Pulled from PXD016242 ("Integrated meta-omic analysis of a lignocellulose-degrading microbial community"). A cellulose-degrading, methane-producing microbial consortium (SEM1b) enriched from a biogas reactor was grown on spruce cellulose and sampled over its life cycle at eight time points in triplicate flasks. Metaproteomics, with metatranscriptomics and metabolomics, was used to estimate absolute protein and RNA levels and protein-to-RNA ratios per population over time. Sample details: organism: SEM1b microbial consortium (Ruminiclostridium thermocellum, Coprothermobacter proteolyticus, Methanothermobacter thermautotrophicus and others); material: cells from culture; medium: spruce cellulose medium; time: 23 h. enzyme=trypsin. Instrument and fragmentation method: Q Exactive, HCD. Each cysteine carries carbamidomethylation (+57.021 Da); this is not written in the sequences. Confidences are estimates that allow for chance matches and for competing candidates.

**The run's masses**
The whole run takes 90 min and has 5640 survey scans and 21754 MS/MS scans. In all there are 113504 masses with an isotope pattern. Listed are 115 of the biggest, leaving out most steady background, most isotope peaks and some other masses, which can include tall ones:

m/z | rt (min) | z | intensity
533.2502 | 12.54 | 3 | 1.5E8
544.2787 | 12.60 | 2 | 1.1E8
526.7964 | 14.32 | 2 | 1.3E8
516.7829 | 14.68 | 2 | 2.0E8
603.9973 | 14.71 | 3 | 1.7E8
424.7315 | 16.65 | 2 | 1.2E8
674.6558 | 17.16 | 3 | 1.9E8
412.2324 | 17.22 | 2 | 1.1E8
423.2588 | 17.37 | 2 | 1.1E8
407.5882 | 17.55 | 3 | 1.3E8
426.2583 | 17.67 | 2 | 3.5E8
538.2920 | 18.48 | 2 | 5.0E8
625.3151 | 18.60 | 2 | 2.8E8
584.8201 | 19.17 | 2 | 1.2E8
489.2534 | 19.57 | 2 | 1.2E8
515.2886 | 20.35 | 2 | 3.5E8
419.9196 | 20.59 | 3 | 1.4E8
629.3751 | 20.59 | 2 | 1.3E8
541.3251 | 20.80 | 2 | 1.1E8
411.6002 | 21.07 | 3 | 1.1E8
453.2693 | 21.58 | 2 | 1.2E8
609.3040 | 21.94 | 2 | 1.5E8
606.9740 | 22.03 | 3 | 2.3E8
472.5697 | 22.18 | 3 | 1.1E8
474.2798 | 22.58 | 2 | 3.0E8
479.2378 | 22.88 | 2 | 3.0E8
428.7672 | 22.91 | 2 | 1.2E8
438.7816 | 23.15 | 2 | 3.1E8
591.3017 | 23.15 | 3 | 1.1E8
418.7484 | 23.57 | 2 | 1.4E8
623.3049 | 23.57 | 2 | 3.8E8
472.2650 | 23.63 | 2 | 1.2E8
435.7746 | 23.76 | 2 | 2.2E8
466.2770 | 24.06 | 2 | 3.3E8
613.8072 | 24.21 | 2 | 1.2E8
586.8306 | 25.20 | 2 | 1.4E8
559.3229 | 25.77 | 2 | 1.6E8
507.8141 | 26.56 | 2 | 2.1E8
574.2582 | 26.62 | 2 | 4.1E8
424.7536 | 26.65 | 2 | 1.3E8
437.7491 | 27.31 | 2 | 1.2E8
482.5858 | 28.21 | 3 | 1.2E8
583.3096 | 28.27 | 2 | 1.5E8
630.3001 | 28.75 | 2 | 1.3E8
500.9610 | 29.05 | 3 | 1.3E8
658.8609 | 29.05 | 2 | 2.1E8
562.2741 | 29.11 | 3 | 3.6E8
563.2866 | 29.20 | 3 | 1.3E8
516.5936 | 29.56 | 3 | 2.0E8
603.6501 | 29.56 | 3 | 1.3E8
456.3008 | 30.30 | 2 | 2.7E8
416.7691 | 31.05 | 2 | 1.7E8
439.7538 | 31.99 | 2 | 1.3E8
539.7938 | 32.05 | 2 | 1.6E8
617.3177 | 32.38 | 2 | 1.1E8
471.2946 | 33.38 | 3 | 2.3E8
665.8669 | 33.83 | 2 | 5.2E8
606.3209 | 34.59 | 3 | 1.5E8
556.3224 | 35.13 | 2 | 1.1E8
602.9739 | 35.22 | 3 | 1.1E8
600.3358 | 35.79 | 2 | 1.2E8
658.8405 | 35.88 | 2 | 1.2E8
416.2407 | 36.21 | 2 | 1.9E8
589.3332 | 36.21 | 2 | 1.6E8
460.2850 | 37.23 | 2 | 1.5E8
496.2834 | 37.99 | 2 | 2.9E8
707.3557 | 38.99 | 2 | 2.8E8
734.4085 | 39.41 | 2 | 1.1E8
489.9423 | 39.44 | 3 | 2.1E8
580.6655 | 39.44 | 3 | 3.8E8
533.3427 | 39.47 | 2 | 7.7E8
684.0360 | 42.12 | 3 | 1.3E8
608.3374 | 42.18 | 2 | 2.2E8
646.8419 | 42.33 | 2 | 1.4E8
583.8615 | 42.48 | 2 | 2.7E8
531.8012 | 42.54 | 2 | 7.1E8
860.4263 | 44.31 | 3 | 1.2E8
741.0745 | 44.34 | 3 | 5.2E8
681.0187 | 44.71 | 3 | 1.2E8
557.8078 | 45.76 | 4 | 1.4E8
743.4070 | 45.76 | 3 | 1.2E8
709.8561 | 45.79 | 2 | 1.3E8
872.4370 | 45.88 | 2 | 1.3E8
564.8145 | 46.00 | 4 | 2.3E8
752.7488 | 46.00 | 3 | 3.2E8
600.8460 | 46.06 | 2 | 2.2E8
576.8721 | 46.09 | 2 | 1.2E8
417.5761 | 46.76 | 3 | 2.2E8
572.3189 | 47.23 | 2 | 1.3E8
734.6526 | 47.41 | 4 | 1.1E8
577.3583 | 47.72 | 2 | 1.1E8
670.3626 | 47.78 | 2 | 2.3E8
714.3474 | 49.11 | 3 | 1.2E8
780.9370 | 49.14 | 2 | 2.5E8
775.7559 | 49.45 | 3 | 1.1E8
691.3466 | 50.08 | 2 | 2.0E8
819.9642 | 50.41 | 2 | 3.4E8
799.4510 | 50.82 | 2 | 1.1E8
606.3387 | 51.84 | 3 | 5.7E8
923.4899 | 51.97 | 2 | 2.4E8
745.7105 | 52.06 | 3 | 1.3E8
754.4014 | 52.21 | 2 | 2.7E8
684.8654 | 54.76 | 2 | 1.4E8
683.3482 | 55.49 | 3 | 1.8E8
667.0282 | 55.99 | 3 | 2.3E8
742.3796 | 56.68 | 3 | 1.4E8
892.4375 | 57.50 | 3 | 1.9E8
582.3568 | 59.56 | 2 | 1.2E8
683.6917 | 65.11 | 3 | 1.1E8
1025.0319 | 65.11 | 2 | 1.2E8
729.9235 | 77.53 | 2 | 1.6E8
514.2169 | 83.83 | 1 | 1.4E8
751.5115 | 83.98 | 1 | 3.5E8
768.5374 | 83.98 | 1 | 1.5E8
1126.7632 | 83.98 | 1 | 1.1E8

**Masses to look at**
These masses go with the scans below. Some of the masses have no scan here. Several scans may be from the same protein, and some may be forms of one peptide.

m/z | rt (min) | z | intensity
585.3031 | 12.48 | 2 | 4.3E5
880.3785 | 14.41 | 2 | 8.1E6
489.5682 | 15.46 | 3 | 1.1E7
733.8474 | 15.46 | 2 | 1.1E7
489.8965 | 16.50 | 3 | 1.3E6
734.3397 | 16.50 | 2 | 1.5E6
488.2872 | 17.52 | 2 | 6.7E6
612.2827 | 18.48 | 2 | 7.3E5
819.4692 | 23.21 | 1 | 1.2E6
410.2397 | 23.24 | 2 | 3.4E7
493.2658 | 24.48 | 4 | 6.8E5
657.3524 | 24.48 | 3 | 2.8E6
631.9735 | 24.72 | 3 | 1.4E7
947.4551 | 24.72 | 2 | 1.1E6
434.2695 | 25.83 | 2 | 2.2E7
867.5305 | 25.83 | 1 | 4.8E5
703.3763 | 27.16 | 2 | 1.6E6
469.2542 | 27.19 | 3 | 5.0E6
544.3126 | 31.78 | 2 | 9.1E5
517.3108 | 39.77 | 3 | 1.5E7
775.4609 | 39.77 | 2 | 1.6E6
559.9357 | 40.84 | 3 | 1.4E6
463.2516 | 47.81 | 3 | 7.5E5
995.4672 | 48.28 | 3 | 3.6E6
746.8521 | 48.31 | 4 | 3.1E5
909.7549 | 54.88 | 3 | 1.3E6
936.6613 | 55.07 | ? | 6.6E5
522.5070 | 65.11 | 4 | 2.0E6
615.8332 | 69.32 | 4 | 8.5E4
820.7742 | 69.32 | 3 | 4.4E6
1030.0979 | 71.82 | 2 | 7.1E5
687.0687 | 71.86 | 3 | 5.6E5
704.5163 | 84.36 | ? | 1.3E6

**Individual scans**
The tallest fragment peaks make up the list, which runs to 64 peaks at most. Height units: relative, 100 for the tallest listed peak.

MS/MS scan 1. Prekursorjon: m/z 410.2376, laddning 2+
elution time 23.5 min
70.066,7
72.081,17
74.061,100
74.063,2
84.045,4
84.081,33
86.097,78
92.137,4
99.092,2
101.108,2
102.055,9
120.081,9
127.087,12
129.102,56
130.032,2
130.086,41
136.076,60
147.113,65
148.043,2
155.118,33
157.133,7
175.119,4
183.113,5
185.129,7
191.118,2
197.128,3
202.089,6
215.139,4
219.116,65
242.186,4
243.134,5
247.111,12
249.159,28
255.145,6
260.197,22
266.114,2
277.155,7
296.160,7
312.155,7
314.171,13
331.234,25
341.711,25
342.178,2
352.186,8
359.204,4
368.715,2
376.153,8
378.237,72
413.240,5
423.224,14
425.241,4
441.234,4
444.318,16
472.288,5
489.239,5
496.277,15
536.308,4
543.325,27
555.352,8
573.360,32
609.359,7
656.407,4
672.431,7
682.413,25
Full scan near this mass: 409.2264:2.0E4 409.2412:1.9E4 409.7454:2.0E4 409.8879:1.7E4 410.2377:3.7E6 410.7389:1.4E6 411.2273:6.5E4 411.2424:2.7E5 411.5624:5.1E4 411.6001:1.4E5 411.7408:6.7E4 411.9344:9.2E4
Call: M[+15.9949]VEIALK
Match confidence: 0.99
Also possible: none found
Assignments: 147.113 -> y1 | 260.197 -> y2 | 331.234 -> y3 | 444.318 -> y4 | 573.360 -> y5 | 672.431 -> y6 | 247.111 -> b2 | 376.153 -> b3 | 489.239 -> b4 | 129.102 -> y1-18 | 130.086 -> y1-17 | 242.186 -> y2-18 | 555.352 -> y5-18 | 183.113 -> b2-64 | 312.155 -> b3-64 | 425.241 -> b4-64 | 496.277 -> b5-64 | 609.359 -> b6-64 | 219.116 -> a2 | 378.237 -> precursor-64(2+) | 296.160 -> internal-EIA-18 | 314.171 -> internal-EIA | 413.240 -> internal-VEIA | 72.081 -> imm(V) | 84.045 -> imm(E-18) | 84.081 -> imm(K-17) | 86.097 -> imm(L/I) | 101.108 -> imm(K) | 102.055 -> imm(E)

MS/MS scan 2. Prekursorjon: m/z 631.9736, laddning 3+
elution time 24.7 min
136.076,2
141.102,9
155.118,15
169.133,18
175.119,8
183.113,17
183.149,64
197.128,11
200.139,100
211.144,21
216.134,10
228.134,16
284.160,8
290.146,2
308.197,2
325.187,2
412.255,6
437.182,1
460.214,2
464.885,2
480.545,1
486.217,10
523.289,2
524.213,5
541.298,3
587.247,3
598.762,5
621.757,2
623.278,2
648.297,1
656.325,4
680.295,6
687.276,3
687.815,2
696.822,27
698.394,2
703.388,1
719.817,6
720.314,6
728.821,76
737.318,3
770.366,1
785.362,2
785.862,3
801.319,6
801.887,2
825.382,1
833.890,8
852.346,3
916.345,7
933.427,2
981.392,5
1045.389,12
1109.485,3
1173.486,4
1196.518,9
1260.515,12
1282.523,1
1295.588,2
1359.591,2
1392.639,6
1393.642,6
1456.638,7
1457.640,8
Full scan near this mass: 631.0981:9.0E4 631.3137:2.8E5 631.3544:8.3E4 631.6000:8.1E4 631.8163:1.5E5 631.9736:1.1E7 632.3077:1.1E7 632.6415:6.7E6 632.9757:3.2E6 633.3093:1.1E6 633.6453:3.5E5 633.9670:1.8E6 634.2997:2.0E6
Call: NIPIPVSKEDNYSM[+15.9949]DR
Match confidence: 0.99
Also possible: none found
Assignments: 175.119 -> y1 | 290.146 -> y2 | 437.182 -> y3 | 524.213 -> y4 | 687.276 -> y5 | 801.319 -> y6 | 916.345 -> y7 | 1045.389 -> y8 | 1173.486 -> y9 | 587.247 -> y9(2+) | 1260.515 -> y10 | 1359.591 -> y11 | 680.295 -> y11(2+) | 1456.638 -> y12 | 728.821 -> y12(2+) | 785.362 -> y13(2+) | 833.890 -> y14(2+) | 228.134 -> b2 | 325.187 -> b3 | 460.214 -> y4-64 | 623.278 -> y5-64 | 737.318 -> y6-64 | 852.346 -> y7-64 | 981.392 -> y8-64 | 1109.485 -> y9-64 | 1196.518 -> y10-64 | 621.757 -> y10-18(2+) | 1295.588 -> y11-64 | 648.297 -> y11-64(2+) | 1392.639 -> y12-64 | 696.822 -> y12-64(2+) | 719.817 -> y12-18(2+) | 720.314 -> y12-17(2+) | 801.887 -> y14-64(2+) | 825.382 -> y14-17(2+) | 200.139 -> a2 | 169.133 -> internal-PV-28 | 183.149 -> internal-IP-28 | 197.128 -> internal-PV | 211.144 -> internal-IP | 216.134 -> internal-SK | 284.160 -> internal-PVS | 308.197 -> internal-PIP | 412.255 -> internal-PVSK | 541.298 -> internal-PVSKE | 656.325 -> internal-PVSKED | 136.076 -> imm(Y) | 785.862 -> y13(2+) iso1 | 1393.642 -> y12-64 iso1 | 1457.640 -> y12 iso1

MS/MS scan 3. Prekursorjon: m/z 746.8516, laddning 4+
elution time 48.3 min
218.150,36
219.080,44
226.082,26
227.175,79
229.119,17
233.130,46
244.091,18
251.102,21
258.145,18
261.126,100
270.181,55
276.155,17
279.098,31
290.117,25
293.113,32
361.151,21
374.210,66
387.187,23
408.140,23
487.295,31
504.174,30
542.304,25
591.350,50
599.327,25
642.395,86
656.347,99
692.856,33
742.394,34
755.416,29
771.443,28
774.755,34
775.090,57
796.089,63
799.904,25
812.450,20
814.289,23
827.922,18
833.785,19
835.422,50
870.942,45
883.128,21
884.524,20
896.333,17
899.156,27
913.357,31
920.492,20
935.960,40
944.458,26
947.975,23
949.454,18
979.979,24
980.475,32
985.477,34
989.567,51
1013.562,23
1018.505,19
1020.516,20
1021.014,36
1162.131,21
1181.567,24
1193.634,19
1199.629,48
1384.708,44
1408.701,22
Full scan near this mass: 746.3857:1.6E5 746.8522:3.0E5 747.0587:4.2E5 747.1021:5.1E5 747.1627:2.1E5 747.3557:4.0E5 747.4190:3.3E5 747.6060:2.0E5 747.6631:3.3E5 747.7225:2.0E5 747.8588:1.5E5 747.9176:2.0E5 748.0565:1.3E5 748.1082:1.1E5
Call: ENYDYEVIAM[+15.9949]AADVGQGEELEPLREK
Match confidence: 0.99
Also possible: none found
Assignments: 276.155 -> y2 | 642.395 -> y5 | 771.443 -> y6 | 884.524 -> y7 | 1013.562 -> y8 | 1199.629 -> y10 | 1384.708 -> y12 | 692.856 -> y12(2+) | 742.394 -> y13(2+) | 799.904 -> y14(2+) | 835.422 -> y15(2+) | 870.942 -> y16(2+) | 944.458 -> y17(2+) | 979.979 -> y18(2+) | 244.091 -> b2 | 814.289 -> b6 | 913.357 -> b7 | 258.145 -> y2-18 | 947.975 -> y18-64(2+) | 226.082 -> b2-18 | 504.174 -> b4-18 | 896.333 -> b7-17 | 290.117 -> internal-AM[+15.9949]A | 361.151 -> internal-AM[+15.9949]AA | 408.140 -> internal-DYE | 980.475 -> y18(2+) iso1

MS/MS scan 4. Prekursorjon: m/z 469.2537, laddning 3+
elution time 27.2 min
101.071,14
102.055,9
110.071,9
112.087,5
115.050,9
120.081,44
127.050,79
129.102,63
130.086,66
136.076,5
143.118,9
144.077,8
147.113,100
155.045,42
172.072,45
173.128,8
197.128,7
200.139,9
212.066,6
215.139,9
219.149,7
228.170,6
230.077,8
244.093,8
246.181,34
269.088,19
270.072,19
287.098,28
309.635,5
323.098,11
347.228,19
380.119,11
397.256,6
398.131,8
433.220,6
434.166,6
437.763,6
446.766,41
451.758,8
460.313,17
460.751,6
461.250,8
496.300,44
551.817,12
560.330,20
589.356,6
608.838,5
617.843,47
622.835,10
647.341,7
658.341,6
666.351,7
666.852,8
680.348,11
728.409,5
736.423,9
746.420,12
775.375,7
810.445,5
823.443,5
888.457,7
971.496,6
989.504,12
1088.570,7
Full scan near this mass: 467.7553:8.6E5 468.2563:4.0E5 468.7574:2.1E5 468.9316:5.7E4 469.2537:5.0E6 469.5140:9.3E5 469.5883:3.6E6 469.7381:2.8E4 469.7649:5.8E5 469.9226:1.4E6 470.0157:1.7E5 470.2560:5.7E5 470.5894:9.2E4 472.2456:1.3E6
Call: GNDQVRFELTVK
Match confidence: 0.99
Also possible: none found
Assignments: 147.113 -> y1 | 246.181 -> y2 | 347.228 -> y3 | 460.313 -> y4 | 589.356 -> y5 | 736.423 -> y6 | 446.766 -> y7(2+) | 496.300 -> y8(2+) | 560.330 -> y9(2+) | 617.843 -> y10(2+) | 172.072 -> b2 | 287.098 -> b3 | 129.102 -> y1-18 | 130.086 -> y1-17 | 228.170 -> y2-18 | 437.763 -> y7-18(2+) | 551.817 -> y9-17(2+) | 608.838 -> y10-18(2+) | 666.351 -> y11-17(2+) | 155.045 -> b2-17 | 269.088 -> b3-18 | 270.072 -> b3-17 | 398.131 -> b4-17 | 144.077 -> a2 | 197.128 -> internal-LT-18 | 215.139 -> internal-LT | 230.077 -> internal-ND | 244.093 -> internal-DQ | 433.220 -> internal-RFE | 101.071 -> imm(Q) | 102.055 -> imm(E) | 112.087 -> imm(R-17) | 120.081 -> imm(F) | 666.852 -> y11-17(2+) iso1

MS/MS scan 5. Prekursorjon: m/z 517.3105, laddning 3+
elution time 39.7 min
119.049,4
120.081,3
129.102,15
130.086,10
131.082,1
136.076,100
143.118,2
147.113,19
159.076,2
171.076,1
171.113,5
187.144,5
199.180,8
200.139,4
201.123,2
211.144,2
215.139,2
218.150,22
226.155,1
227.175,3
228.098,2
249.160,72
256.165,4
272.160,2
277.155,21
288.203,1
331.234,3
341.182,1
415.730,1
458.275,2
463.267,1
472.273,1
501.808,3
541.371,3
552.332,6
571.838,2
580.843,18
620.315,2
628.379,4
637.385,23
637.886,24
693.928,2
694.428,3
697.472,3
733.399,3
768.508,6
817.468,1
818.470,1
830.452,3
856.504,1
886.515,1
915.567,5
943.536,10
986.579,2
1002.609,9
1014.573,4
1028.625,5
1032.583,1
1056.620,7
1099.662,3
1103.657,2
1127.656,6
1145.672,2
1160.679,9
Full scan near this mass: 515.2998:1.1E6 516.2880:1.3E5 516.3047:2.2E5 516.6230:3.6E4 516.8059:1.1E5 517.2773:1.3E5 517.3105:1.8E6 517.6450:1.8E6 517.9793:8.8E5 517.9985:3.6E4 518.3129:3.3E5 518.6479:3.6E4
Call: YLLGTSFARPLIAK
Match confidence: 0.99
Also possible: none found
Assignments: 147.113 -> y1 | 218.150 -> y2 | 331.234 -> y3 | 541.371 -> y5 | 697.472 -> y6 | 768.508 -> y7 | 1002.609 -> y9 | 501.808 -> y9(2+) | 1103.657 -> y10 | 552.332 -> y10(2+) | 1160.679 -> y11 | 580.843 -> y11(2+) | 637.385 -> y12(2+) | 693.928 -> y13(2+) | 277.155 -> b2 | 129.102 -> y1-18 | 130.086 -> y1-17 | 200.139 -> y2-18 | 201.123 -> y2-17 | 571.838 -> y11-18(2+) | 628.379 -> y12-18(2+) | 249.160 -> a2 | 131.082 -> internal-GT-28 | 143.118 -> internal-LG-28 | 159.076 -> internal-GT | 171.113 -> internal-LG | 199.180 -> internal-LL-28 | 211.144 -> internal-PL | 227.175 -> internal-LL | 272.160 -> internal-LGT | 120.081 -> imm(F) | 136.076 -> imm(Y) | 637.886 -> y12(2+) iso1 | 694.428 -> y13(2+) iso1

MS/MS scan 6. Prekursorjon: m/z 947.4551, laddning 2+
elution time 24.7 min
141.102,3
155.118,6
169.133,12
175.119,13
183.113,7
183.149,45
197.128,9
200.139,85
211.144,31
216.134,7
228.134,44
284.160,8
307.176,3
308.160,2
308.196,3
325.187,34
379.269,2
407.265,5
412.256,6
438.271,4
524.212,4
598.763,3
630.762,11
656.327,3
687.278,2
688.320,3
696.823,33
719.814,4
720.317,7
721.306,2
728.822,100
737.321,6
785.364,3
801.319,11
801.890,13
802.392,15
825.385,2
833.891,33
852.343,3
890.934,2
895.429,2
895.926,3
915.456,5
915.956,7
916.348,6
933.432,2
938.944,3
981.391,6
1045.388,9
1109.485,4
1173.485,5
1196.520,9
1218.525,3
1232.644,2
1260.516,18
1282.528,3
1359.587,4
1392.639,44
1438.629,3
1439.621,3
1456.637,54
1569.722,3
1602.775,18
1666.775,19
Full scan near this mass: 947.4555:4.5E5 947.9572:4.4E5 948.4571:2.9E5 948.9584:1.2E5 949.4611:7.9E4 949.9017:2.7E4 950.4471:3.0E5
The same neutral mass as scan 2, at another charge and at about the same time. Recurring here: that scan's y8, y9, y10, y11, y12, y12(2+), y13(2+) and y14(2+).
Call: NIPIPVSKEDNYSM[+15.9949]DR
Match confidence: 0.99
Also possible: none found
Assignments: 175.119 -> y1 | 524.212 -> y4 | 687.278 -> y5 | 801.319 -> y6 | 916.348 -> y7 | 1045.388 -> y8 | 1173.485 -> y9 | 1260.516 -> y10 | 630.762 -> y10(2+) | 1359.587 -> y11 | 1456.637 -> y12 | 728.822 -> y12(2+) | 1569.722 -> y13 | 785.364 -> y13(2+) | 1666.775 -> y14 | 833.891 -> y14(2+) | 228.134 -> b2 | 325.187 -> b3 | 438.271 -> b4 | 737.321 -> y6-64 | 852.343 -> y7-64 | 981.391 -> y8-64 | 1109.485 -> y9-64 | 1196.520 -> y10-64 | 598.763 -> y10-64(2+) | 1392.639 -> y12-64 | 1438.629 -> y12-18 | 1439.621 -> y12-17 | 696.823 -> y12-64(2+) | 719.814 -> y12-18(2+) | 1602.775 -> y14-64 | 801.890 -> y14-64(2+) | 825.385 -> y14-17(2+) | 307.176 -> b3-18 | 308.160 -> b3-17 | 200.139 -> a2 | 915.456 -> precursor-64(2+) | 938.944 -> precursor-17(2+) | 169.133 -> internal-PV-28 | 183.149 -> internal-IP-28 | 197.128 -> internal-PV | 211.144 -> internal-IP | 216.134 -> internal-SK | 284.160 -> internal-PVS | 308.196 -> internal-PIP | 407.265 -> internal-PIPV | 412.256 -> internal-PVSK | 656.327 -> internal-PVSKED | 720.317 -> y12-18(2+) iso1 | 802.392 -> y14-64(2+) iso1 | 915.956 -> precursor-64(2+) iso1

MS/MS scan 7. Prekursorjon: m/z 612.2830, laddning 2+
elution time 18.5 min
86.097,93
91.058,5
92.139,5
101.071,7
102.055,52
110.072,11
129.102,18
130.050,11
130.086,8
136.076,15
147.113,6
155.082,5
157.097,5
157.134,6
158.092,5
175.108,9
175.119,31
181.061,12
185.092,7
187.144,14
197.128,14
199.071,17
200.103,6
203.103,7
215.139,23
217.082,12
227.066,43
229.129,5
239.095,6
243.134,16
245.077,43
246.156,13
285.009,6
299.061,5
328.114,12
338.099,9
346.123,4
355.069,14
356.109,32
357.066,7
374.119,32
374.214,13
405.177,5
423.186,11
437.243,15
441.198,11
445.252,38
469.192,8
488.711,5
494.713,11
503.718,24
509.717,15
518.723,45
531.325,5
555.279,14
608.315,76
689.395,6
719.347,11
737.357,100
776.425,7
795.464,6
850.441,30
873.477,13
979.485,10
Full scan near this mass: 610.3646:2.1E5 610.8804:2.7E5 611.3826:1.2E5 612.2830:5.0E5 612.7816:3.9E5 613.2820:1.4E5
Call: EDEIEYAQAR
Match confidence: 0.99
Also possible: none found
Assignments: 175.119 -> y1 | 246.156 -> y2 | 374.214 -> y3 | 445.252 -> y4 | 608.315 -> y5 | 737.357 -> y6 | 850.441 -> y7 | 979.485 -> y8 | 245.077 -> b2 | 374.119 -> b3 | 158.092 -> y1-17 | 229.129 -> y2-17 | 719.347 -> y6-18 | 227.066 -> b2-18 | 356.109 -> b3-18 | 469.192 -> b4-18 | 102.055 -> a1 | 217.082 -> a2 | 346.123 -> a3 | 200.103 -> internal-AQ | 215.139 -> internal-EI-28 | 243.134 -> internal-EI | 86.097 -> imm(L/I) | 101.071 -> imm(Q) | 136.076 -> imm(Y)

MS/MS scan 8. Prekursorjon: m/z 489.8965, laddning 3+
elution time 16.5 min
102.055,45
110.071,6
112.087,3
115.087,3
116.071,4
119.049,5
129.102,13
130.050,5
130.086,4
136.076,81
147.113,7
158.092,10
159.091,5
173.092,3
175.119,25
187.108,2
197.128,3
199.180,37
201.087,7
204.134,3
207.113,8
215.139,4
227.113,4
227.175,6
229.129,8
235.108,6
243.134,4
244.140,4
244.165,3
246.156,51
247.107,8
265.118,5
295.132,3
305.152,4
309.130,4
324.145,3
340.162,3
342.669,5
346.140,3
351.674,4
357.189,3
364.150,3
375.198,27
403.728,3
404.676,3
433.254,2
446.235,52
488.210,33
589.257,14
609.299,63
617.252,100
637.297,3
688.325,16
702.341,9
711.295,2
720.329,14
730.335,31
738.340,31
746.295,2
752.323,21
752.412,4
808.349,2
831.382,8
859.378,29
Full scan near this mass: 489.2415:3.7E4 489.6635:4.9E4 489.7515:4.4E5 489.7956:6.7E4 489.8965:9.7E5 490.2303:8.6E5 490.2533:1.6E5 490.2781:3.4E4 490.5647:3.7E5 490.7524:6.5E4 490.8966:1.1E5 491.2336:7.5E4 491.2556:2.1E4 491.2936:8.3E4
Call: SREDEIEYAQ[+0.9840]AR
Match confidence: 0.99
Also possible: none found
Assignments: 175.119 -> y1 | 246.156 -> y2 | 375.198 -> y3 | 446.235 -> y4 | 609.299 -> y5 | 305.152 -> y5(2+) | 738.340 -> y6 | 244.140 -> b2 | 488.210 -> b4 | 617.252 -> b5 | 309.130 -> b5(2+) | 730.335 -> b6 | 859.378 -> b7 | 158.092 -> y1-17 | 229.129 -> y2-17 | 357.189 -> y3-18 | 720.329 -> y6-18 | 227.113 -> b2-17 | 589.257 -> a5 | 702.341 -> a6 | 831.382 -> a7 | 173.092 -> internal-AQ[+0.9840]-28 | 201.087 -> internal-AQ[+0.9840] | 207.113 -> internal-YA-28 | 215.139 -> internal-EI-28 | 235.108 -> internal-YA | 243.134 -> internal-EI | 346.140 -> internal-EYA-18 | 364.150 -> internal-EYA | 102.055 -> imm(E) | 112.087 -> imm(R-17) | 136.076 -> imm(Y)

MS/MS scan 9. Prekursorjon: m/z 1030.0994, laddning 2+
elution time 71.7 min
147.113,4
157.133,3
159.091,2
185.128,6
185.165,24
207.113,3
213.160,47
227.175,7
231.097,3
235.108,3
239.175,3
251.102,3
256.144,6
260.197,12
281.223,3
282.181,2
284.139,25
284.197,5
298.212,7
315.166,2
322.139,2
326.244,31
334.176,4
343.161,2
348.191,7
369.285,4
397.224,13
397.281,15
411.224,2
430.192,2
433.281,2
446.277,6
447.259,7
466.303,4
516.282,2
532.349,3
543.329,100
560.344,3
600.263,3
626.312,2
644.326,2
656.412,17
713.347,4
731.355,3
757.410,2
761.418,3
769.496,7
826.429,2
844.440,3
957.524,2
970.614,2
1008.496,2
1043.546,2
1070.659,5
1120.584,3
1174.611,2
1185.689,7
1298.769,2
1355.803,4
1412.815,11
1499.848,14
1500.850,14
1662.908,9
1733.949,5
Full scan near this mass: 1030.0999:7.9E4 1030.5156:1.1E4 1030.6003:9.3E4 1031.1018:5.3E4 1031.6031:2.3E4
Call: VILAYSGGLDTSIIIPWLK
Match confidence: 0.99
Also possible: none found
Assignments: 147.113 -> y1 | 260.197 -> y2 | 446.277 -> y3 | 543.329 -> y4 | 656.412 -> y5 | 769.496 -> y6 | 1070.659 -> y9 | 1185.689 -> y10 | 1298.769 -> y11 | 1355.803 -> y12 | 1412.815 -> y13 | 1499.848 -> y14 | 1662.908 -> y15 | 1733.949 -> y16 | 213.160 -> b2 | 326.244 -> b3 | 397.281 -> b4 | 560.344 -> b5 | 761.418 -> b8 | 185.165 -> a2 | 369.285 -> a4 | 532.349 -> a5 | 157.133 -> internal-LA-28 | 185.128 -> internal-LA | 207.113 -> internal-AY-28 | 227.175 -> internal-IL | 235.108 -> internal-AY | 251.102 -> internal-YS | 256.144 -> internal-PW-28 | 284.139 -> internal-PW | 298.212 -> internal-ILA | 315.166 -> internal-SGGL | 322.139 -> internal-AYS | 343.161 -> internal-GGLD | 348.191 -> internal-LAY | 397.224 -> internal-IPW | 159.091 -> imm(W) | 1500.850 -> y14 iso1

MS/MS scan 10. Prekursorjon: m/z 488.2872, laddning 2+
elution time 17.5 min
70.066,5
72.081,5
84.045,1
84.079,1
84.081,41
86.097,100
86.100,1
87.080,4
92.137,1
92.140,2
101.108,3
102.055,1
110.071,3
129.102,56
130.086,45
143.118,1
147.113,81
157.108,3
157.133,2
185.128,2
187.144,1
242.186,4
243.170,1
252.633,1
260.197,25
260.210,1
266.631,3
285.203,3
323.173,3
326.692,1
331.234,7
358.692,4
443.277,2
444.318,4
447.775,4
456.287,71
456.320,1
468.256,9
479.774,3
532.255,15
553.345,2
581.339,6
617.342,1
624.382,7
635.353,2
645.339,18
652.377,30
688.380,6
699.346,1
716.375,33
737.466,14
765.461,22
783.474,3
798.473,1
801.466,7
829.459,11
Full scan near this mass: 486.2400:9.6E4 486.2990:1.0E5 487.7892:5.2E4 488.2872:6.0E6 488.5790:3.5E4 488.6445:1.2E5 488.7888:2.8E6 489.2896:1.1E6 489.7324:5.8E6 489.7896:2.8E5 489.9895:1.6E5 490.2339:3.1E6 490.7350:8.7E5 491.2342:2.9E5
Compared with scan 1, this peptide measures about 156.10 Da heavier. Shared peaks include that scan's y1, y2, y3 and y4. Shifted by that mass: scan 1's b3 to 532.255 (b4 here), b4 to 645.339 (b5 here).
Call: RM[+15.9949]VEIALK
Match confidence: 0.99
Also possible: none found
Assignments: 147.113 -> y1 | 260.197 -> y2 | 331.234 -> y3 | 444.318 -> y4 | 532.255 -> b4 | 266.631 -> b4(2+) | 645.339 -> b5 | 323.173 -> b5(2+) | 716.375 -> b6 | 358.692 -> b6(2+) | 829.459 -> b7 | 129.102 -> y1-18 | 130.086 -> y1-17 | 242.186 -> y2-18 | 243.170 -> y2-17 | 468.256 -> b4-64 | 581.339 -> b5-64 | 652.377 -> b6-64 | 699.346 -> b6-17 | 765.461 -> b7-64 | 617.342 -> a5 | 688.380 -> a6 | 801.466 -> a7 | 456.287 -> precursor-64(2+) | 479.774 -> precursor-17(2+) | 157.133 -> internal-IA-28 | 185.128 -> internal-IA | 72.081 -> imm(V) | 84.045 -> imm(E-18) | 84.081 -> imm(K-17) | 86.097 -> imm(L/I) | 101.108 -> imm(K) | 102.055 -> imm(E)

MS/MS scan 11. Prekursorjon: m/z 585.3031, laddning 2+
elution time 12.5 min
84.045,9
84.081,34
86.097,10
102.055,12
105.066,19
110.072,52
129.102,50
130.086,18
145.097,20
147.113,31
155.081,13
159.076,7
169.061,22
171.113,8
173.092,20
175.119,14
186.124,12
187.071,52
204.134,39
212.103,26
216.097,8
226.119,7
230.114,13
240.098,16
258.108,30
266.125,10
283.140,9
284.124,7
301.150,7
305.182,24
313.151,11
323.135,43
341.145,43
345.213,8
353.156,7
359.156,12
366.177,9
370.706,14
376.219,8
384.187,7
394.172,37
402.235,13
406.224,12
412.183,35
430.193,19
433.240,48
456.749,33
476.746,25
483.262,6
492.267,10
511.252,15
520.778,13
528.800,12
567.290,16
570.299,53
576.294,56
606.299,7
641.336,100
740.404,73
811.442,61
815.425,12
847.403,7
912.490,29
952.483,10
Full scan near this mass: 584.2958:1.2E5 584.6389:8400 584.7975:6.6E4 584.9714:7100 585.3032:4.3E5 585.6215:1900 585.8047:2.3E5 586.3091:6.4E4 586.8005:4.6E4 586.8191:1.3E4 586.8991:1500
Call: EGATAVAHGATGK
Match confidence: 0.99
Also possible: none found
Assignments: 147.113 -> y1 | 204.134 -> y2 | 305.182 -> y3 | 376.219 -> y4 | 433.240 -> y5 | 570.299 -> y6 | 641.336 -> y7 | 740.404 -> y8 | 370.706 -> y8(2+) | 811.442 -> y9 | 406.224 -> y9(2+) | 912.490 -> y10 | 456.749 -> y10(2+) | 492.267 -> y11(2+) | 520.778 -> y12(2+) | 187.071 -> b2 | 258.108 -> b3 | 359.156 -> b4 | 430.193 -> b5 | 129.102 -> y1-18 | 130.086 -> y1-17 | 186.124 -> y2-18 | 483.262 -> y11-18(2+) | 169.061 -> b2-18 | 240.098 -> b3-18 | 341.145 -> b4-18 | 412.183 -> b5-18 | 511.252 -> b6-18 | 847.403 -> b10-18 | 102.055 -> a1 | 159.076 -> a2 | 230.114 -> a3 | 576.294 -> precursor-18(2+) | 145.097 -> internal-AT-28 | 155.081 -> internal-AT-18 | 171.113 -> internal-AV | 173.092 -> internal-AT | 266.125 -> internal-AHG | 301.150 -> internal-GATA | 84.045 -> imm(E-18) | 84.081 -> imm(K-17) | 110.072 -> imm(H)

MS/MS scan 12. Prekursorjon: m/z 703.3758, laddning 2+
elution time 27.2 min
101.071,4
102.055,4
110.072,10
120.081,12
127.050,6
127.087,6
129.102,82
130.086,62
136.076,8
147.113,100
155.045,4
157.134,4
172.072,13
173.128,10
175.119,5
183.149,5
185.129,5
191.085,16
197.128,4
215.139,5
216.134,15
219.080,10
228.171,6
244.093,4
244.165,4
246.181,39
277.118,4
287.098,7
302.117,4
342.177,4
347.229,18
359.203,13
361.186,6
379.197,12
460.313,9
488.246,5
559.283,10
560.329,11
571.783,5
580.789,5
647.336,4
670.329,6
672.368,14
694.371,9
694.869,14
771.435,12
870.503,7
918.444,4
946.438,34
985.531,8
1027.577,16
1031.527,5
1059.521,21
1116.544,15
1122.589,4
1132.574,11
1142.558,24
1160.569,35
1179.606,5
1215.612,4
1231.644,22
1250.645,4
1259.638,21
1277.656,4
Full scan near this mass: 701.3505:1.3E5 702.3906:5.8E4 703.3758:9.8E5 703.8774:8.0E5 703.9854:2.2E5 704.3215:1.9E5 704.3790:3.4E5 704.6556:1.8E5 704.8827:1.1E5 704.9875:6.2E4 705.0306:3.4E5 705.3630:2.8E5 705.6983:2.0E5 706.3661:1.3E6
Same neutral mass as scan 4, at another charge and at about the same time. The peaks in common include scan 4's b2, b3, y1, y2, y3, y4 and y9(2+).
Call: GNDQVRFELTVK
Match confidence: 0.99
Also possible: none found
Assignments: 147.113 -> y1 | 246.181 -> y2 | 347.229 -> y3 | 460.313 -> y4 | 560.329 -> y9(2+) | 172.072 -> b2 | 287.098 -> b3 | 670.329 -> b6 | 946.438 -> b8 | 1059.521 -> b9 | 1160.569 -> b10 | 580.789 -> b10(2+) | 1259.638 -> b11 | 129.102 -> y1-18 | 130.086 -> y1-17 | 228.171 -> y2-18 | 155.045 -> b2-17 | 1142.558 -> b10-18 | 571.783 -> b10-18(2+) | 918.444 -> a8 | 1031.527 -> a9 | 1132.574 -> a10 | 1231.644 -> a11 | 694.371 -> precursor-18(2+) | 694.869 -> precursor-17(2+) | 197.128 -> internal-LT-18 | 215.139 -> internal-LT | 244.093 -> internal-DQ | 277.118 -> internal-FE | 101.071 -> imm(Q) | 102.055 -> imm(E) | 120.081 -> imm(F)

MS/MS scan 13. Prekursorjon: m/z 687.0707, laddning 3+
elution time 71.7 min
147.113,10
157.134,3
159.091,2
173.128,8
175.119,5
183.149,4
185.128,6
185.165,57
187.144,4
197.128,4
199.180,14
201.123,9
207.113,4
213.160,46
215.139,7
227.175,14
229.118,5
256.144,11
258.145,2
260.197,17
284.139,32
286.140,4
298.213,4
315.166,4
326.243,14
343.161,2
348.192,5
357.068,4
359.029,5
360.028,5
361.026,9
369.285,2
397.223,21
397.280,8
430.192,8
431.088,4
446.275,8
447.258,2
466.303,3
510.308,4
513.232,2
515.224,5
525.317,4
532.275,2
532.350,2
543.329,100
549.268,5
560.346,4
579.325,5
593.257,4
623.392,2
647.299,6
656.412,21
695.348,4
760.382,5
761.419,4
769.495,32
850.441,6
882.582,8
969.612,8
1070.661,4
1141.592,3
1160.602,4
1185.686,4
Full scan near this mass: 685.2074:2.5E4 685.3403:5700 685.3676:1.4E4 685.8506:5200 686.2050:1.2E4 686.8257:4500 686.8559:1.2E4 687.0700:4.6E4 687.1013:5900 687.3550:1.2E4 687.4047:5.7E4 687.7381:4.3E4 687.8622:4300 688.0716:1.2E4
The same neutral mass as scan 9, in a different charge state and at about the same time. Recurring here: that scan's y1, y2, y3, y4, y5, y6, y9 and y10.
Call: VILAYSGGLDTSIIIPWLK
Match confidence: 0.99
Also possible: none found
Assignments: 147.113 -> y1 | 260.197 -> y2 | 446.275 -> y3 | 543.329 -> y4 | 656.412 -> y5 | 769.495 -> y6 | 882.582 -> y7 | 969.612 -> y8 | 1070.661 -> y9 | 1185.686 -> y10 | 213.160 -> b2 | 326.243 -> b3 | 397.280 -> b4 | 560.346 -> b5 | 761.419 -> b8 | 525.317 -> y4-18 | 185.165 -> a2 | 369.285 -> a4 | 532.350 -> a5 | 157.134 -> internal-LA-28 | 173.128 -> internal-SI-28 | 185.128 -> internal-LA | 199.180 -> internal-IL-28 | 201.123 -> internal-SI | 227.175 -> internal-IL | 229.118 -> internal-LD | 256.144 -> internal-PW-28 | 284.139 -> internal-PW | 286.140 -> internal-GLD | 298.213 -> internal-ILA | 315.166 -> internal-SGGL | 343.161 -> internal-GGLD | 348.192 -> internal-LAY | 397.223 -> internal-IPW | 510.308 -> internal-IIPW | 159.091 -> imm(W)

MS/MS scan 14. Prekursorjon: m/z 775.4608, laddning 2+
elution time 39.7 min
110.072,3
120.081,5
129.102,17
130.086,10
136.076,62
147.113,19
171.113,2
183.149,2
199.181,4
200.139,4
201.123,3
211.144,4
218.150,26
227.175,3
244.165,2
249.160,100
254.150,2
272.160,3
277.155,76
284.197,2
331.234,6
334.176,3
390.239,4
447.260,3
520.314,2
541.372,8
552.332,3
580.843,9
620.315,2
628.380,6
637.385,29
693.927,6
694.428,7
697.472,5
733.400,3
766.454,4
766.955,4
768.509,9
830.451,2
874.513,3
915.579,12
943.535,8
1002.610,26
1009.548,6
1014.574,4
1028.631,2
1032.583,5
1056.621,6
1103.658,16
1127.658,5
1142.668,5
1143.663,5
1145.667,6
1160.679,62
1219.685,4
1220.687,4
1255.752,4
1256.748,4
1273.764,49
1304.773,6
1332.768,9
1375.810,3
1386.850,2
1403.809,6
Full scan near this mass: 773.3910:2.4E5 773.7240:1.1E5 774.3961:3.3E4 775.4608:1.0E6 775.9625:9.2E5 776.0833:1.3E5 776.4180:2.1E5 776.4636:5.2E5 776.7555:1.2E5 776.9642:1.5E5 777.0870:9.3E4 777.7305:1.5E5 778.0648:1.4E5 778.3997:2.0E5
Same neutral mass as scan 5, in a different charge state and at about the same time. The peaks in common include that scan's y7, y9, y10, y10(2+), y11, y11(2+), y12(2+) and y13(2+).
Call: YLLGTSFARPLIAK
Match confidence: 0.99
Also possible: none found
Assignments: 147.113 -> y1 | 218.150 -> y2 | 331.234 -> y3 | 541.372 -> y5 | 697.472 -> y6 | 768.509 -> y7 | 915.579 -> y8 | 1002.610 -> y9 | 1103.658 -> y10 | 552.332 -> y10(2+) | 1160.679 -> y11 | 580.843 -> y11(2+) | 1273.764 -> y12 | 637.385 -> y12(2+) | 1386.850 -> y13 | 693.927 -> y13(2+) | 277.155 -> b2 | 390.239 -> b3 | 447.260 -> b4 | 1009.548 -> b9 | 1219.685 -> b11 | 1332.768 -> b12 | 1403.809 -> b13 | 129.102 -> y1-18 | 130.086 -> y1-17 | 200.139 -> y2-18 | 201.123 -> y2-17 | 1142.668 -> y11-18 | 1143.663 -> y11-17 | 1255.752 -> y12-18 | 628.380 -> y12-18(2+) | 249.160 -> a2 | 1304.773 -> a12 | 1375.810 -> a13 | 766.454 -> precursor-18(2+) | 171.113 -> internal-LG | 183.149 -> internal-PL-28 | 199.181 -> internal-LL-28 | 211.144 -> internal-PL | 227.175 -> internal-LL | 254.150 -> internal-LGT-18 | 272.160 -> internal-LGT | 284.197 -> internal-LLG | 120.081 -> imm(F) | 136.076 -> imm(Y) | 694.428 -> y13(2+) iso1 | 766.955 -> precursor-18(2+) iso1 | 1220.687 -> b11 iso1 | 1256.748 -> y12-18 iso1

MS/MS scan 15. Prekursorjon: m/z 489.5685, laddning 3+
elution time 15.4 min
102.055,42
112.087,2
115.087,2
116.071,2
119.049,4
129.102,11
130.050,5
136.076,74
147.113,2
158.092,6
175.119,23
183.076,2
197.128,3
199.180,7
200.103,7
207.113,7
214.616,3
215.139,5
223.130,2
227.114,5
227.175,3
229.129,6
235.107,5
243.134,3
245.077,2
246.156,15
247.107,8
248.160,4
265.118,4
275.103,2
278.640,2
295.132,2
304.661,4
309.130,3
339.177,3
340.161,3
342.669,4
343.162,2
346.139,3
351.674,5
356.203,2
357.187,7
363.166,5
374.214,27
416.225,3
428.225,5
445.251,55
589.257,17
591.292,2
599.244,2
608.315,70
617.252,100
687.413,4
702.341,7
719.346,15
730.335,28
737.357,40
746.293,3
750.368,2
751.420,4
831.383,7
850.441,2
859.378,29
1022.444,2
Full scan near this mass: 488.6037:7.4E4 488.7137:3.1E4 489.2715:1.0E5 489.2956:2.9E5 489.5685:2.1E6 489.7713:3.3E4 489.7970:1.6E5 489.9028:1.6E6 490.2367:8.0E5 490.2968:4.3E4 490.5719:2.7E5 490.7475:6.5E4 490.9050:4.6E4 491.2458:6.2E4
Against scan 8, this peptide measures about 0.98 Da lighter. The peaks in common include that scan's b5, b5(2+), b6, b7, y1 and y2. Moved by the same mass, divided by the ion's charge: that scan's y3 to 374.214, y4 to 445.251, y5 to 608.315, y5(2+) to 304.661, y6 to 737.357.
Call: SREDEIEYAQAR
Match confidence: 0.99
Also possible: none found
Assignments: 175.119 -> y1 | 246.156 -> y2 | 374.214 -> y3 | 445.251 -> y4 | 223.130 -> y4(2+) | 608.315 -> y5 | 304.661 -> y5(2+) | 737.357 -> y6 | 850.441 -> y7 | 617.252 -> b5 | 309.130 -> b5(2+) | 730.335 -> b6 | 859.378 -> b7 | 1022.444 -> b8 | 158.092 -> y1-17 | 229.129 -> y2-17 | 356.203 -> y3-18 | 357.187 -> y3-17 | 428.225 -> y4-17 | 214.616 -> y4-17(2+) | 591.292 -> y5-17 | 719.346 -> y6-18 | 227.114 -> b2-17 | 599.244 -> b5-18 | 589.257 -> a5 | 702.341 -> a6 | 831.383 -> a7 | 200.103 -> internal-AQ | 207.113 -> internal-YA-28 | 215.139 -> internal-EI-28 | 235.107 -> internal-YA | 243.134 -> internal-EI | 245.077 -> internal-ED | 363.166 -> internal-YAQ | 102.055 -> imm(E) | 112.087 -> imm(R-17) | 136.076 -> imm(Y)

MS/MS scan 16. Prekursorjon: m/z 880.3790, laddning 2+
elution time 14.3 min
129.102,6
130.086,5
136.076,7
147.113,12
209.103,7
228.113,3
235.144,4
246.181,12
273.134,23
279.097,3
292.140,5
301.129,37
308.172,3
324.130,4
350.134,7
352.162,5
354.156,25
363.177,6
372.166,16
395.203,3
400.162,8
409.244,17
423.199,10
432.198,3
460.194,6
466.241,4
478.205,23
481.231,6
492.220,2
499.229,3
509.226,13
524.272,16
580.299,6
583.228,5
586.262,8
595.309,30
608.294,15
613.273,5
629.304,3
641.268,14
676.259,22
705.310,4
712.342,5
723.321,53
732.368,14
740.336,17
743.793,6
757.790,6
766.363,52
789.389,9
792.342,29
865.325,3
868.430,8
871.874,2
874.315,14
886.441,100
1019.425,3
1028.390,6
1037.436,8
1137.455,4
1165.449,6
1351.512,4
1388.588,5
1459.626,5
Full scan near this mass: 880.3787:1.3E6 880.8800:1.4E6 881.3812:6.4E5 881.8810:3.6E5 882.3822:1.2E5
Call: no peptide assigned

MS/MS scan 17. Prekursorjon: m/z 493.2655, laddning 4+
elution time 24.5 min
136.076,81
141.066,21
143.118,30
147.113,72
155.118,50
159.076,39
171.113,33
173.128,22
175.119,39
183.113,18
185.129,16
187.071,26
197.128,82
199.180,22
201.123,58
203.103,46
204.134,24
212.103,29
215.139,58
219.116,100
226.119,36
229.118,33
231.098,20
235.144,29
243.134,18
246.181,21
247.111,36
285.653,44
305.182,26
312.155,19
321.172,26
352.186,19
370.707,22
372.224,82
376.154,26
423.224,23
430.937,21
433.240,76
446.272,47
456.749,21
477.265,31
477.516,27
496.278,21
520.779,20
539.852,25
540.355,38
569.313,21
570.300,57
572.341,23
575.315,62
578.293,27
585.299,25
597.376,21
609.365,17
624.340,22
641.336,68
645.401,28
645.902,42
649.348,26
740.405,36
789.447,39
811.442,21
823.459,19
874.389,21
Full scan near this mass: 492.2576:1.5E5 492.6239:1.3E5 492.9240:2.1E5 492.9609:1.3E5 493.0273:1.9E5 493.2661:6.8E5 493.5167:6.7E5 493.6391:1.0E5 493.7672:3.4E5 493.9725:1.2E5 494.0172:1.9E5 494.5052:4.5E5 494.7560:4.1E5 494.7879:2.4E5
Relative to scan 1, the neutral mass is about 1150.57 Da heavier. The peaks in common include scan 1's b2, b3 and y1.
Call: M[+15.9949]VEIALKEGATAVAHGATGK
Match confidence: 0.99
Also possible: none found
Assignments: 147.113 -> y1 | 204.134 -> y2 | 305.182 -> y3 | 433.240 -> y5 | 570.300 -> y6 | 285.653 -> y6(2+) | 641.336 -> y7 | 321.172 -> y7(2+) | 740.405 -> y8 | 370.707 -> y8(2+) | 811.442 -> y9 | 456.749 -> y10(2+) | 520.779 -> y12(2+) | 585.299 -> y13(2+) | 649.348 -> y14(2+) | 575.315 -> y18(3+) | 247.111 -> b2 | 376.154 -> b3 | 183.113 -> b2-64 | 312.155 -> b3-64 | 496.278 -> b5-64 | 609.365 -> b6-64 | 219.116 -> a2 | 477.265 -> precursor-64(4+) | 477.516 -> precursor-64(4+) iso1

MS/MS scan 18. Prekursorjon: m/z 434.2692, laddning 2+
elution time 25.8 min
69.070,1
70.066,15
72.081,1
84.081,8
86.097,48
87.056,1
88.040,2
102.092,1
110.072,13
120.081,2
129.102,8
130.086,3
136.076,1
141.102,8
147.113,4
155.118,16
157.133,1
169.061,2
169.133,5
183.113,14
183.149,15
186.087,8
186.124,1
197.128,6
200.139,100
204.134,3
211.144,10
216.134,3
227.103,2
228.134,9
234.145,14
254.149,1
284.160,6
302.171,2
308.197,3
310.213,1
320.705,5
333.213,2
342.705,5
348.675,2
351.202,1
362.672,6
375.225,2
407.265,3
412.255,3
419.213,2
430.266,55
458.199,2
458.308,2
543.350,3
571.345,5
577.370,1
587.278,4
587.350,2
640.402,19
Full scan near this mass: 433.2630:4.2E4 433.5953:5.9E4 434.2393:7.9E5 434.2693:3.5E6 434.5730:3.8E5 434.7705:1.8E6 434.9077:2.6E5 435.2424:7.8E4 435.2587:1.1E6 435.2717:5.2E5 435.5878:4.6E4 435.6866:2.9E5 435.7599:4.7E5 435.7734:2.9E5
Against scan 6, the neutral mass is about 1026.37 Da lighter. The peaks in common include scan 6's b2. Moved by the same mass: that scan's y9 to 147.113 (y1 here), y10 to 234.145 (y2 here), y11 to 333.213 (y3 here), y12 to 430.266 (y4 here), y13 to 543.350 (y5 here).
Call: NIPIPVSK
Match confidence: 0.99
Also possible: none found
Assignments: 147.113 -> y1 | 234.145 -> y2 | 333.213 -> y3 | 430.266 -> y4 | 543.350 -> y5 | 640.402 -> y6 | 320.705 -> y6(2+) | 228.134 -> b2 | 129.102 -> y1-18 | 130.086 -> y1-17 | 216.134 -> y2-18 | 412.255 -> y4-18 | 87.056 -> a1 | 200.139 -> a2 | 169.133 -> internal-PV-28 | 183.149 -> internal-IP-28 | 197.128 -> internal-PV | 211.144 -> internal-IP | 284.160 -> internal-PVS | 308.197 -> internal-PIP | 310.213 -> internal-IPV | 407.265 -> internal-PIPV | 70.066 -> imm(P) | 72.081 -> imm(V) | 84.081 -> imm(K-17) | 86.097 -> imm(L/I)

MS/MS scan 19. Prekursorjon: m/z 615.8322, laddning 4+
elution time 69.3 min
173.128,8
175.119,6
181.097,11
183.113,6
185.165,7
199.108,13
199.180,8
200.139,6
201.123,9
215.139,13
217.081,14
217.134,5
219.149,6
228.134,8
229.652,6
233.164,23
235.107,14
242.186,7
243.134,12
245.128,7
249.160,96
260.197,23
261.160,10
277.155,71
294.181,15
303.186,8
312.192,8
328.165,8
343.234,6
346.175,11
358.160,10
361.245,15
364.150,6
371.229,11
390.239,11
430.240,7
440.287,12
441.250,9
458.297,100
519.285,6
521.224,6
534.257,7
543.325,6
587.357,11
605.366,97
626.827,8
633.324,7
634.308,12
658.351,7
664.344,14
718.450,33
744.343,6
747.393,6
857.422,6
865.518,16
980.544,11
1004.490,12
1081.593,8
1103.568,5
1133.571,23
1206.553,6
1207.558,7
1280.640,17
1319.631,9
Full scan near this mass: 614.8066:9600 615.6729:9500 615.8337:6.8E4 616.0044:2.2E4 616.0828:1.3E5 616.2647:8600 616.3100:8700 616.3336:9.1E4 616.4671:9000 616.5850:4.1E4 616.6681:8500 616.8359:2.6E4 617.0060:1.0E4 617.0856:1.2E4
Call: IYIEDLKEEFVTDFIFPTLK
Match confidence: 0.99
Also possible: none found
Assignments: 260.197 -> y2 | 361.245 -> y3 | 458.297 -> y4 | 229.652 -> y4(2+) | 605.366 -> y5 | 303.186 -> y5(2+) | 718.450 -> y6 | 865.518 -> y7 | 980.544 -> y8 | 1081.593 -> y9 | 277.155 -> b2 | 390.239 -> b3 | 519.285 -> b4 | 634.308 -> b5 | 747.393 -> b6 | 1133.571 -> b9 | 1280.640 -> b10 | 242.186 -> y2-18 | 343.234 -> y3-18 | 440.287 -> y4-18 | 587.357 -> y5-18 | 294.181 -> y5-18(2+) | 249.160 -> a2 | 173.128 -> internal-VT-28 | 181.097 -> internal-PT-18 | 183.113 -> internal-VT-18 | 199.108 -> internal-PT | 201.123 -> internal-VT | 215.139 -> internal-TL | 217.081 -> internal-TD | 217.134 -> internal-FP-28 | 233.164 -> internal-FI-28 | 243.134 -> internal-IE | 245.128 -> internal-FP | 261.160 -> internal-FI | 312.192 -> internal-PTL | 328.165 -> internal-FPT-18 | 346.175 -> internal-FPT | 358.160 -> internal-IED | 364.150 -> internal-TDF | 371.229 -> internal-LKE | 521.224 -> internal-YIED | 534.257 -> internal-KEEF

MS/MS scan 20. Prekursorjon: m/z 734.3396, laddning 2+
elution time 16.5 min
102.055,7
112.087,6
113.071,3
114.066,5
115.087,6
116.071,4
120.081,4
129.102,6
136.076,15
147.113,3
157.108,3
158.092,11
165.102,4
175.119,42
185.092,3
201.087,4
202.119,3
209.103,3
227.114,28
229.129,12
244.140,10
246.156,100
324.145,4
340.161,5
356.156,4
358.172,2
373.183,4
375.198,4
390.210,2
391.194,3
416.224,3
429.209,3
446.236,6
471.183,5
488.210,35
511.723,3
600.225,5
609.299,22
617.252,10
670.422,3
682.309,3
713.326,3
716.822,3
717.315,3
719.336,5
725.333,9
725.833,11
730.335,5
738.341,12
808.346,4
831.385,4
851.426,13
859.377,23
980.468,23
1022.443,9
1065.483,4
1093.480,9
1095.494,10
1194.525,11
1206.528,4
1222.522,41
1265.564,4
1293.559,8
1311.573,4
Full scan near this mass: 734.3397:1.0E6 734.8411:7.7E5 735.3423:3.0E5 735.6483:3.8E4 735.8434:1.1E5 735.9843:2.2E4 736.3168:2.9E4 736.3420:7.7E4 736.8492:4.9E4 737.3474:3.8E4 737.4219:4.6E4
Same neutral mass as scan 8, at another charge and at about the same time. The peaks in common include scan 8's b6, b7, y1, y2, y3, y4, y5 and y6.
Call: SREDEIEYAQ[+0.9840]AR
Match confidence: 0.99
Also possible: none found
Assignments: 175.119 -> y1 | 246.156 -> y2 | 375.198 -> y3 | 446.236 -> y4 | 609.299 -> y5 | 738.341 -> y6 | 851.426 -> y7 | 980.468 -> y8 | 1095.494 -> y9 | 244.140 -> b2 | 373.183 -> b3 | 488.210 -> b4 | 617.252 -> b5 | 730.335 -> b6 | 859.377 -> b7 | 1022.443 -> b8 | 511.723 -> b8(2+) | 1093.480 -> b9 | 1222.522 -> b10 | 1293.559 -> b11 | 157.108 -> y1-18 | 158.092 -> y1-17 | 229.129 -> y2-17 | 358.172 -> y3-17 | 429.209 -> y4-17 | 1206.528 -> y10-18 | 682.309 -> y11-17(2+) | 227.114 -> b2-17 | 356.156 -> b3-17 | 471.183 -> b4-17 | 600.225 -> b5-17 | 831.385 -> a7 | 1065.483 -> a9 | 1194.525 -> a10 | 1265.564 -> a11 | 725.333 -> precursor-18(2+) | 725.833 -> precursor-17(2+) | 201.087 -> internal-AQ[+0.9840] | 102.055 -> imm(E) | 112.087 -> imm(R-17) | 136.076 -> imm(Y)

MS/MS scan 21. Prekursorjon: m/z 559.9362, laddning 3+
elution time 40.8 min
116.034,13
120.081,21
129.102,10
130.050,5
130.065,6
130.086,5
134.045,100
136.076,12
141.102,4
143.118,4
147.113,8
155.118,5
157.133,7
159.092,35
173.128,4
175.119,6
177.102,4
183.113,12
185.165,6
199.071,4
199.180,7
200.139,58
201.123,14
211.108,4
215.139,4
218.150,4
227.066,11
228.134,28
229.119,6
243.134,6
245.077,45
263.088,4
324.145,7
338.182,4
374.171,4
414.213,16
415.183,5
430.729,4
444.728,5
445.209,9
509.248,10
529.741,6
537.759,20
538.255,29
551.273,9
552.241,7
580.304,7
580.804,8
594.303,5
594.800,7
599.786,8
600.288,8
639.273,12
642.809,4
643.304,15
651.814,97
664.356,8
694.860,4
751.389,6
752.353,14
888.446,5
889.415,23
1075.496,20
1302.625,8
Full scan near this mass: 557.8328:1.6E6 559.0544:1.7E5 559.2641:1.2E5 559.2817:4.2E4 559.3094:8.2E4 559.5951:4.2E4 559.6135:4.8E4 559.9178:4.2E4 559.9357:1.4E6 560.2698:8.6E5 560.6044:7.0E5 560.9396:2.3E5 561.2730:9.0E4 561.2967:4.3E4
Call: NLWHLSHEGLDLED
Match confidence: 0.99
Also possible: none found
Assignments: 134.045 -> y1 | 263.088 -> y2 | 228.134 -> b2 | 414.213 -> b3 | 551.273 -> b4 | 664.356 -> b5 | 751.389 -> b6 | 888.446 -> b7 | 444.728 -> b7(2+) | 509.248 -> b8(2+) | 537.759 -> b9(2+) | 594.303 -> b10(2+) | 1302.625 -> b11 | 651.814 -> b11(2+) | 116.034 -> y1-18 | 245.077 -> y2-18 | 211.108 -> b2-17 | 642.809 -> b11-18(2+) | 200.139 -> a2 | 173.128 -> internal-LS-28 | 183.113 -> internal-LS-18 | 201.123 -> internal-LS | 215.139 -> internal-LE-28 | 229.119 -> internal-LD | 243.134 -> internal-LE | 324.145 -> internal-WH | 338.182 -> internal-HLS | 415.183 -> internal-EGLD | 159.092 -> imm(W)

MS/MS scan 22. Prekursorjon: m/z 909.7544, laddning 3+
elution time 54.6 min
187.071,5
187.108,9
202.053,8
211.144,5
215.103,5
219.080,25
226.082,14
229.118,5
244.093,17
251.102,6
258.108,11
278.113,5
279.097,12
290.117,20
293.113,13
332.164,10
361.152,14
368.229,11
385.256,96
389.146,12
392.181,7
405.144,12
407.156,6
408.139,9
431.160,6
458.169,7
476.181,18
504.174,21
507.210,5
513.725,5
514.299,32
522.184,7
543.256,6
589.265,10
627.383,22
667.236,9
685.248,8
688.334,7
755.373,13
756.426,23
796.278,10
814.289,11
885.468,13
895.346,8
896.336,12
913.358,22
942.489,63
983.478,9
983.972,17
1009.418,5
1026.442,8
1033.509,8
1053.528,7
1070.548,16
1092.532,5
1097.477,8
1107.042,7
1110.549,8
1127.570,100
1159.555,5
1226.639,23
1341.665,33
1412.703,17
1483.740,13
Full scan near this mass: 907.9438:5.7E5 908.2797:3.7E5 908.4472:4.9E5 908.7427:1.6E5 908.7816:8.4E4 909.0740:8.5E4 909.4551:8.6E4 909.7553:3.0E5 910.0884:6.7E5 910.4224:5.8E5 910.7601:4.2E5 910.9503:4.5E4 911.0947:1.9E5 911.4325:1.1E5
Relative to scan 3, the neutral mass is about 257.14 Da lighter. Shared peaks include that scan's b2, b6 and b7. Moved by the same mass: scan 3's y5 to 385.256 (y3 here), y6 to 514.299 (y4 here), y7 to 627.383 (y5 here), y8 to 756.426 (y6 here), y10 to 942.489 (y8 here).
Call: ENYDYEVIAM[+15.9949]AADVGQGEELEPLR
Match confidence: 0.99
Also possible: none found
Assignments: 385.256 -> y3 | 514.299 -> y4 | 627.383 -> y5 | 756.426 -> y6 | 885.468 -> y7 | 942.489 -> y8 | 1070.548 -> y9 | 1127.570 -> y10 | 1226.639 -> y11 | 1341.665 -> y12 | 1412.703 -> y13 | 1483.740 -> y14 | 244.093 -> b2 | 407.156 -> b3 | 522.184 -> b4 | 685.248 -> b5 | 814.289 -> b6 | 913.358 -> b7 | 1026.442 -> b8 | 1097.477 -> b9 | 368.229 -> y3-17 | 1053.528 -> y9-17 | 1110.549 -> y10-17 | 226.082 -> b2-18 | 389.146 -> b3-18 | 504.174 -> b4-18 | 667.236 -> b5-18 | 796.278 -> b6-18 | 895.346 -> b7-18 | 896.336 -> b7-17 | 1009.418 -> b8-17 | 187.071 -> internal-AD | 187.108 -> internal-DV-28 | 211.144 -> internal-PL | 215.103 -> internal-DV | 219.080 -> internal-AM[+15.9949] | 229.118 -> internal-EV | 251.102 -> internal-YD-28 | 258.108 -> internal-AAD | 278.113 -> internal-NY | 279.097 -> internal-YD | 290.117 -> internal-AM[+15.9949]A | 293.113 -> internal-YE | 332.164 -> internal-IAM[+15.9949] | 361.152 -> internal-AM[+15.9949]AA | 392.181 -> internal-YEV | 405.144 -> internal-M[+15.9949]AAD | 408.139 -> internal-DYE | 507.210 -> internal-DYEV

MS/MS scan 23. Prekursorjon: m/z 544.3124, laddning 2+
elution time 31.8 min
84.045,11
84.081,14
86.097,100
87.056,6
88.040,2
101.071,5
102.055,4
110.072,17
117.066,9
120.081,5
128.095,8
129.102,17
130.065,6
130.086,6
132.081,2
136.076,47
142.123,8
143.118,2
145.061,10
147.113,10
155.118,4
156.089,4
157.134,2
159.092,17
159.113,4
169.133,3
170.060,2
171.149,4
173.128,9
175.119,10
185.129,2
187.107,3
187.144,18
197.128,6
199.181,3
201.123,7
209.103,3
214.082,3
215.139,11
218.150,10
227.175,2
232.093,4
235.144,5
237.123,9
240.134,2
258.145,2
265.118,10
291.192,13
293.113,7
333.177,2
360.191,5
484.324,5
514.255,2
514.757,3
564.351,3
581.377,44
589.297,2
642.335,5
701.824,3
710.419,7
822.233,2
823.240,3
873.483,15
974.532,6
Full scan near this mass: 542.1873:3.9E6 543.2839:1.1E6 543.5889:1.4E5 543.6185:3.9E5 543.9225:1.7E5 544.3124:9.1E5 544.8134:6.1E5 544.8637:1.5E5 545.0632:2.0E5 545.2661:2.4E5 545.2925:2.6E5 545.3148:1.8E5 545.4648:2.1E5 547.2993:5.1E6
Call: ITYEPPVLR
Match confidence: 0.99
Also possible: none found
Assignments: 175.119 -> y1 | 484.324 -> y4 | 581.377 -> y5 | 291.192 -> y5(2+) | 710.419 -> y6 | 873.483 -> y7 | 974.532 -> y8 | 215.139 -> b2 | 564.351 -> y5-17 | 197.128 -> b2-18 | 360.191 -> b3-18 | 187.144 -> a2 | 237.123 -> internal-TY-28 | 265.118 -> internal-TY | 293.113 -> internal-YE | 84.045 -> imm(E-18) | 86.097 -> imm(L/I) | 102.055 -> imm(E) | 136.076 -> imm(Y)

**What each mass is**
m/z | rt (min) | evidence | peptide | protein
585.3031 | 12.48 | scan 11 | EGATAVAHGATGK | argG
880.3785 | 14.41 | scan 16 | no label | -
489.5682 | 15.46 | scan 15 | SREDEIEYAQAR | argG
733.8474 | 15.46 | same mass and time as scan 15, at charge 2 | SREDEIEYAQAR | argG
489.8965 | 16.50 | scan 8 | SREDEIEYAQ[+0.9840]AR | argG
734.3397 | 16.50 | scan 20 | SREDEIEYAQ[+0.9840]AR | argG
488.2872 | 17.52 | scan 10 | RM[+15.9949]VEIALK | argG
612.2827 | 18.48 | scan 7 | EDEIEYAQAR | argG
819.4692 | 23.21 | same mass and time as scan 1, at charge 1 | M[+15.9949]VEIALK | argG
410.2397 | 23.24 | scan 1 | M[+15.9949]VEIALK | argG
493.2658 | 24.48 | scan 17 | M[+15.9949]VEIALKEGATAVAHGATGK | argG
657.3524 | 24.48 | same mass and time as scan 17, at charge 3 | M[+15.9949]VEIALKEGATAVAHGATGK | argG
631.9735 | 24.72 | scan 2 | NIPIPVSKEDNYSM[+15.9949]DR | argG
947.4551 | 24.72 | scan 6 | NIPIPVSKEDNYSM[+15.9949]DR | argG
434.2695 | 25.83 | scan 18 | NIPIPVSK | argG
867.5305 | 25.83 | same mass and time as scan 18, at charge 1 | NIPIPVSK | argG
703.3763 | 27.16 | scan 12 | GNDQVRFELTVK | argG
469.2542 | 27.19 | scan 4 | GNDQVRFELTVK | argG
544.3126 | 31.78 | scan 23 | ITYEPPVLR | Tyrosine phenol-lyase (Beta-tyrosinase) (B5Y6C5)
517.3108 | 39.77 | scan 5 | YLLGTSFARPLIAK | argG
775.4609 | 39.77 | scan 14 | YLLGTSFARPLIAK | argG
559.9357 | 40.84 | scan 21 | NLWHLSHEGLDLED | argG
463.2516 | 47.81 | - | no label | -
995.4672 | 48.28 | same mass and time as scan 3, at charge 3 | ENYDYEVIAM[+15.9949]AADVGQGEELEPLREK | argG
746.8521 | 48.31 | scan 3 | ENYDYEVIAM[+15.9949]AADVGQGEELEPLREK | argG
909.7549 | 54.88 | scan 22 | ENYDYEVIAM[+15.9949]AADVGQGEELEPLR | argG
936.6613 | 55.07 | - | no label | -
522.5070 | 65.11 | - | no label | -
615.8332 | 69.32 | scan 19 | IYIEDLKEEFVTDFIFPTLK | argG
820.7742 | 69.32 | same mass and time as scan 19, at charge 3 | IYIEDLKEEFVTDFIFPTLK | argG
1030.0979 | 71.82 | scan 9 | VILAYSGGLDTSIIIPWLK | argG
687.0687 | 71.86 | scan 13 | VILAYSGGLDTSIIIPWLK | argG
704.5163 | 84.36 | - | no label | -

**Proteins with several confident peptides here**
- Scans 1, 2, 3, 4, 5, 6, 7, 8, 9, 10, 11, 12, 13, 14, 15, 17, 18, 19, 20, 21 and 22: 15 peptides of Argininosuccinate synthase (argG, A3DBU1, Acetivibrio thermocellus). These scans cover residues 7-51, 60-79, 88-134 and 153-194 of its 405 residues.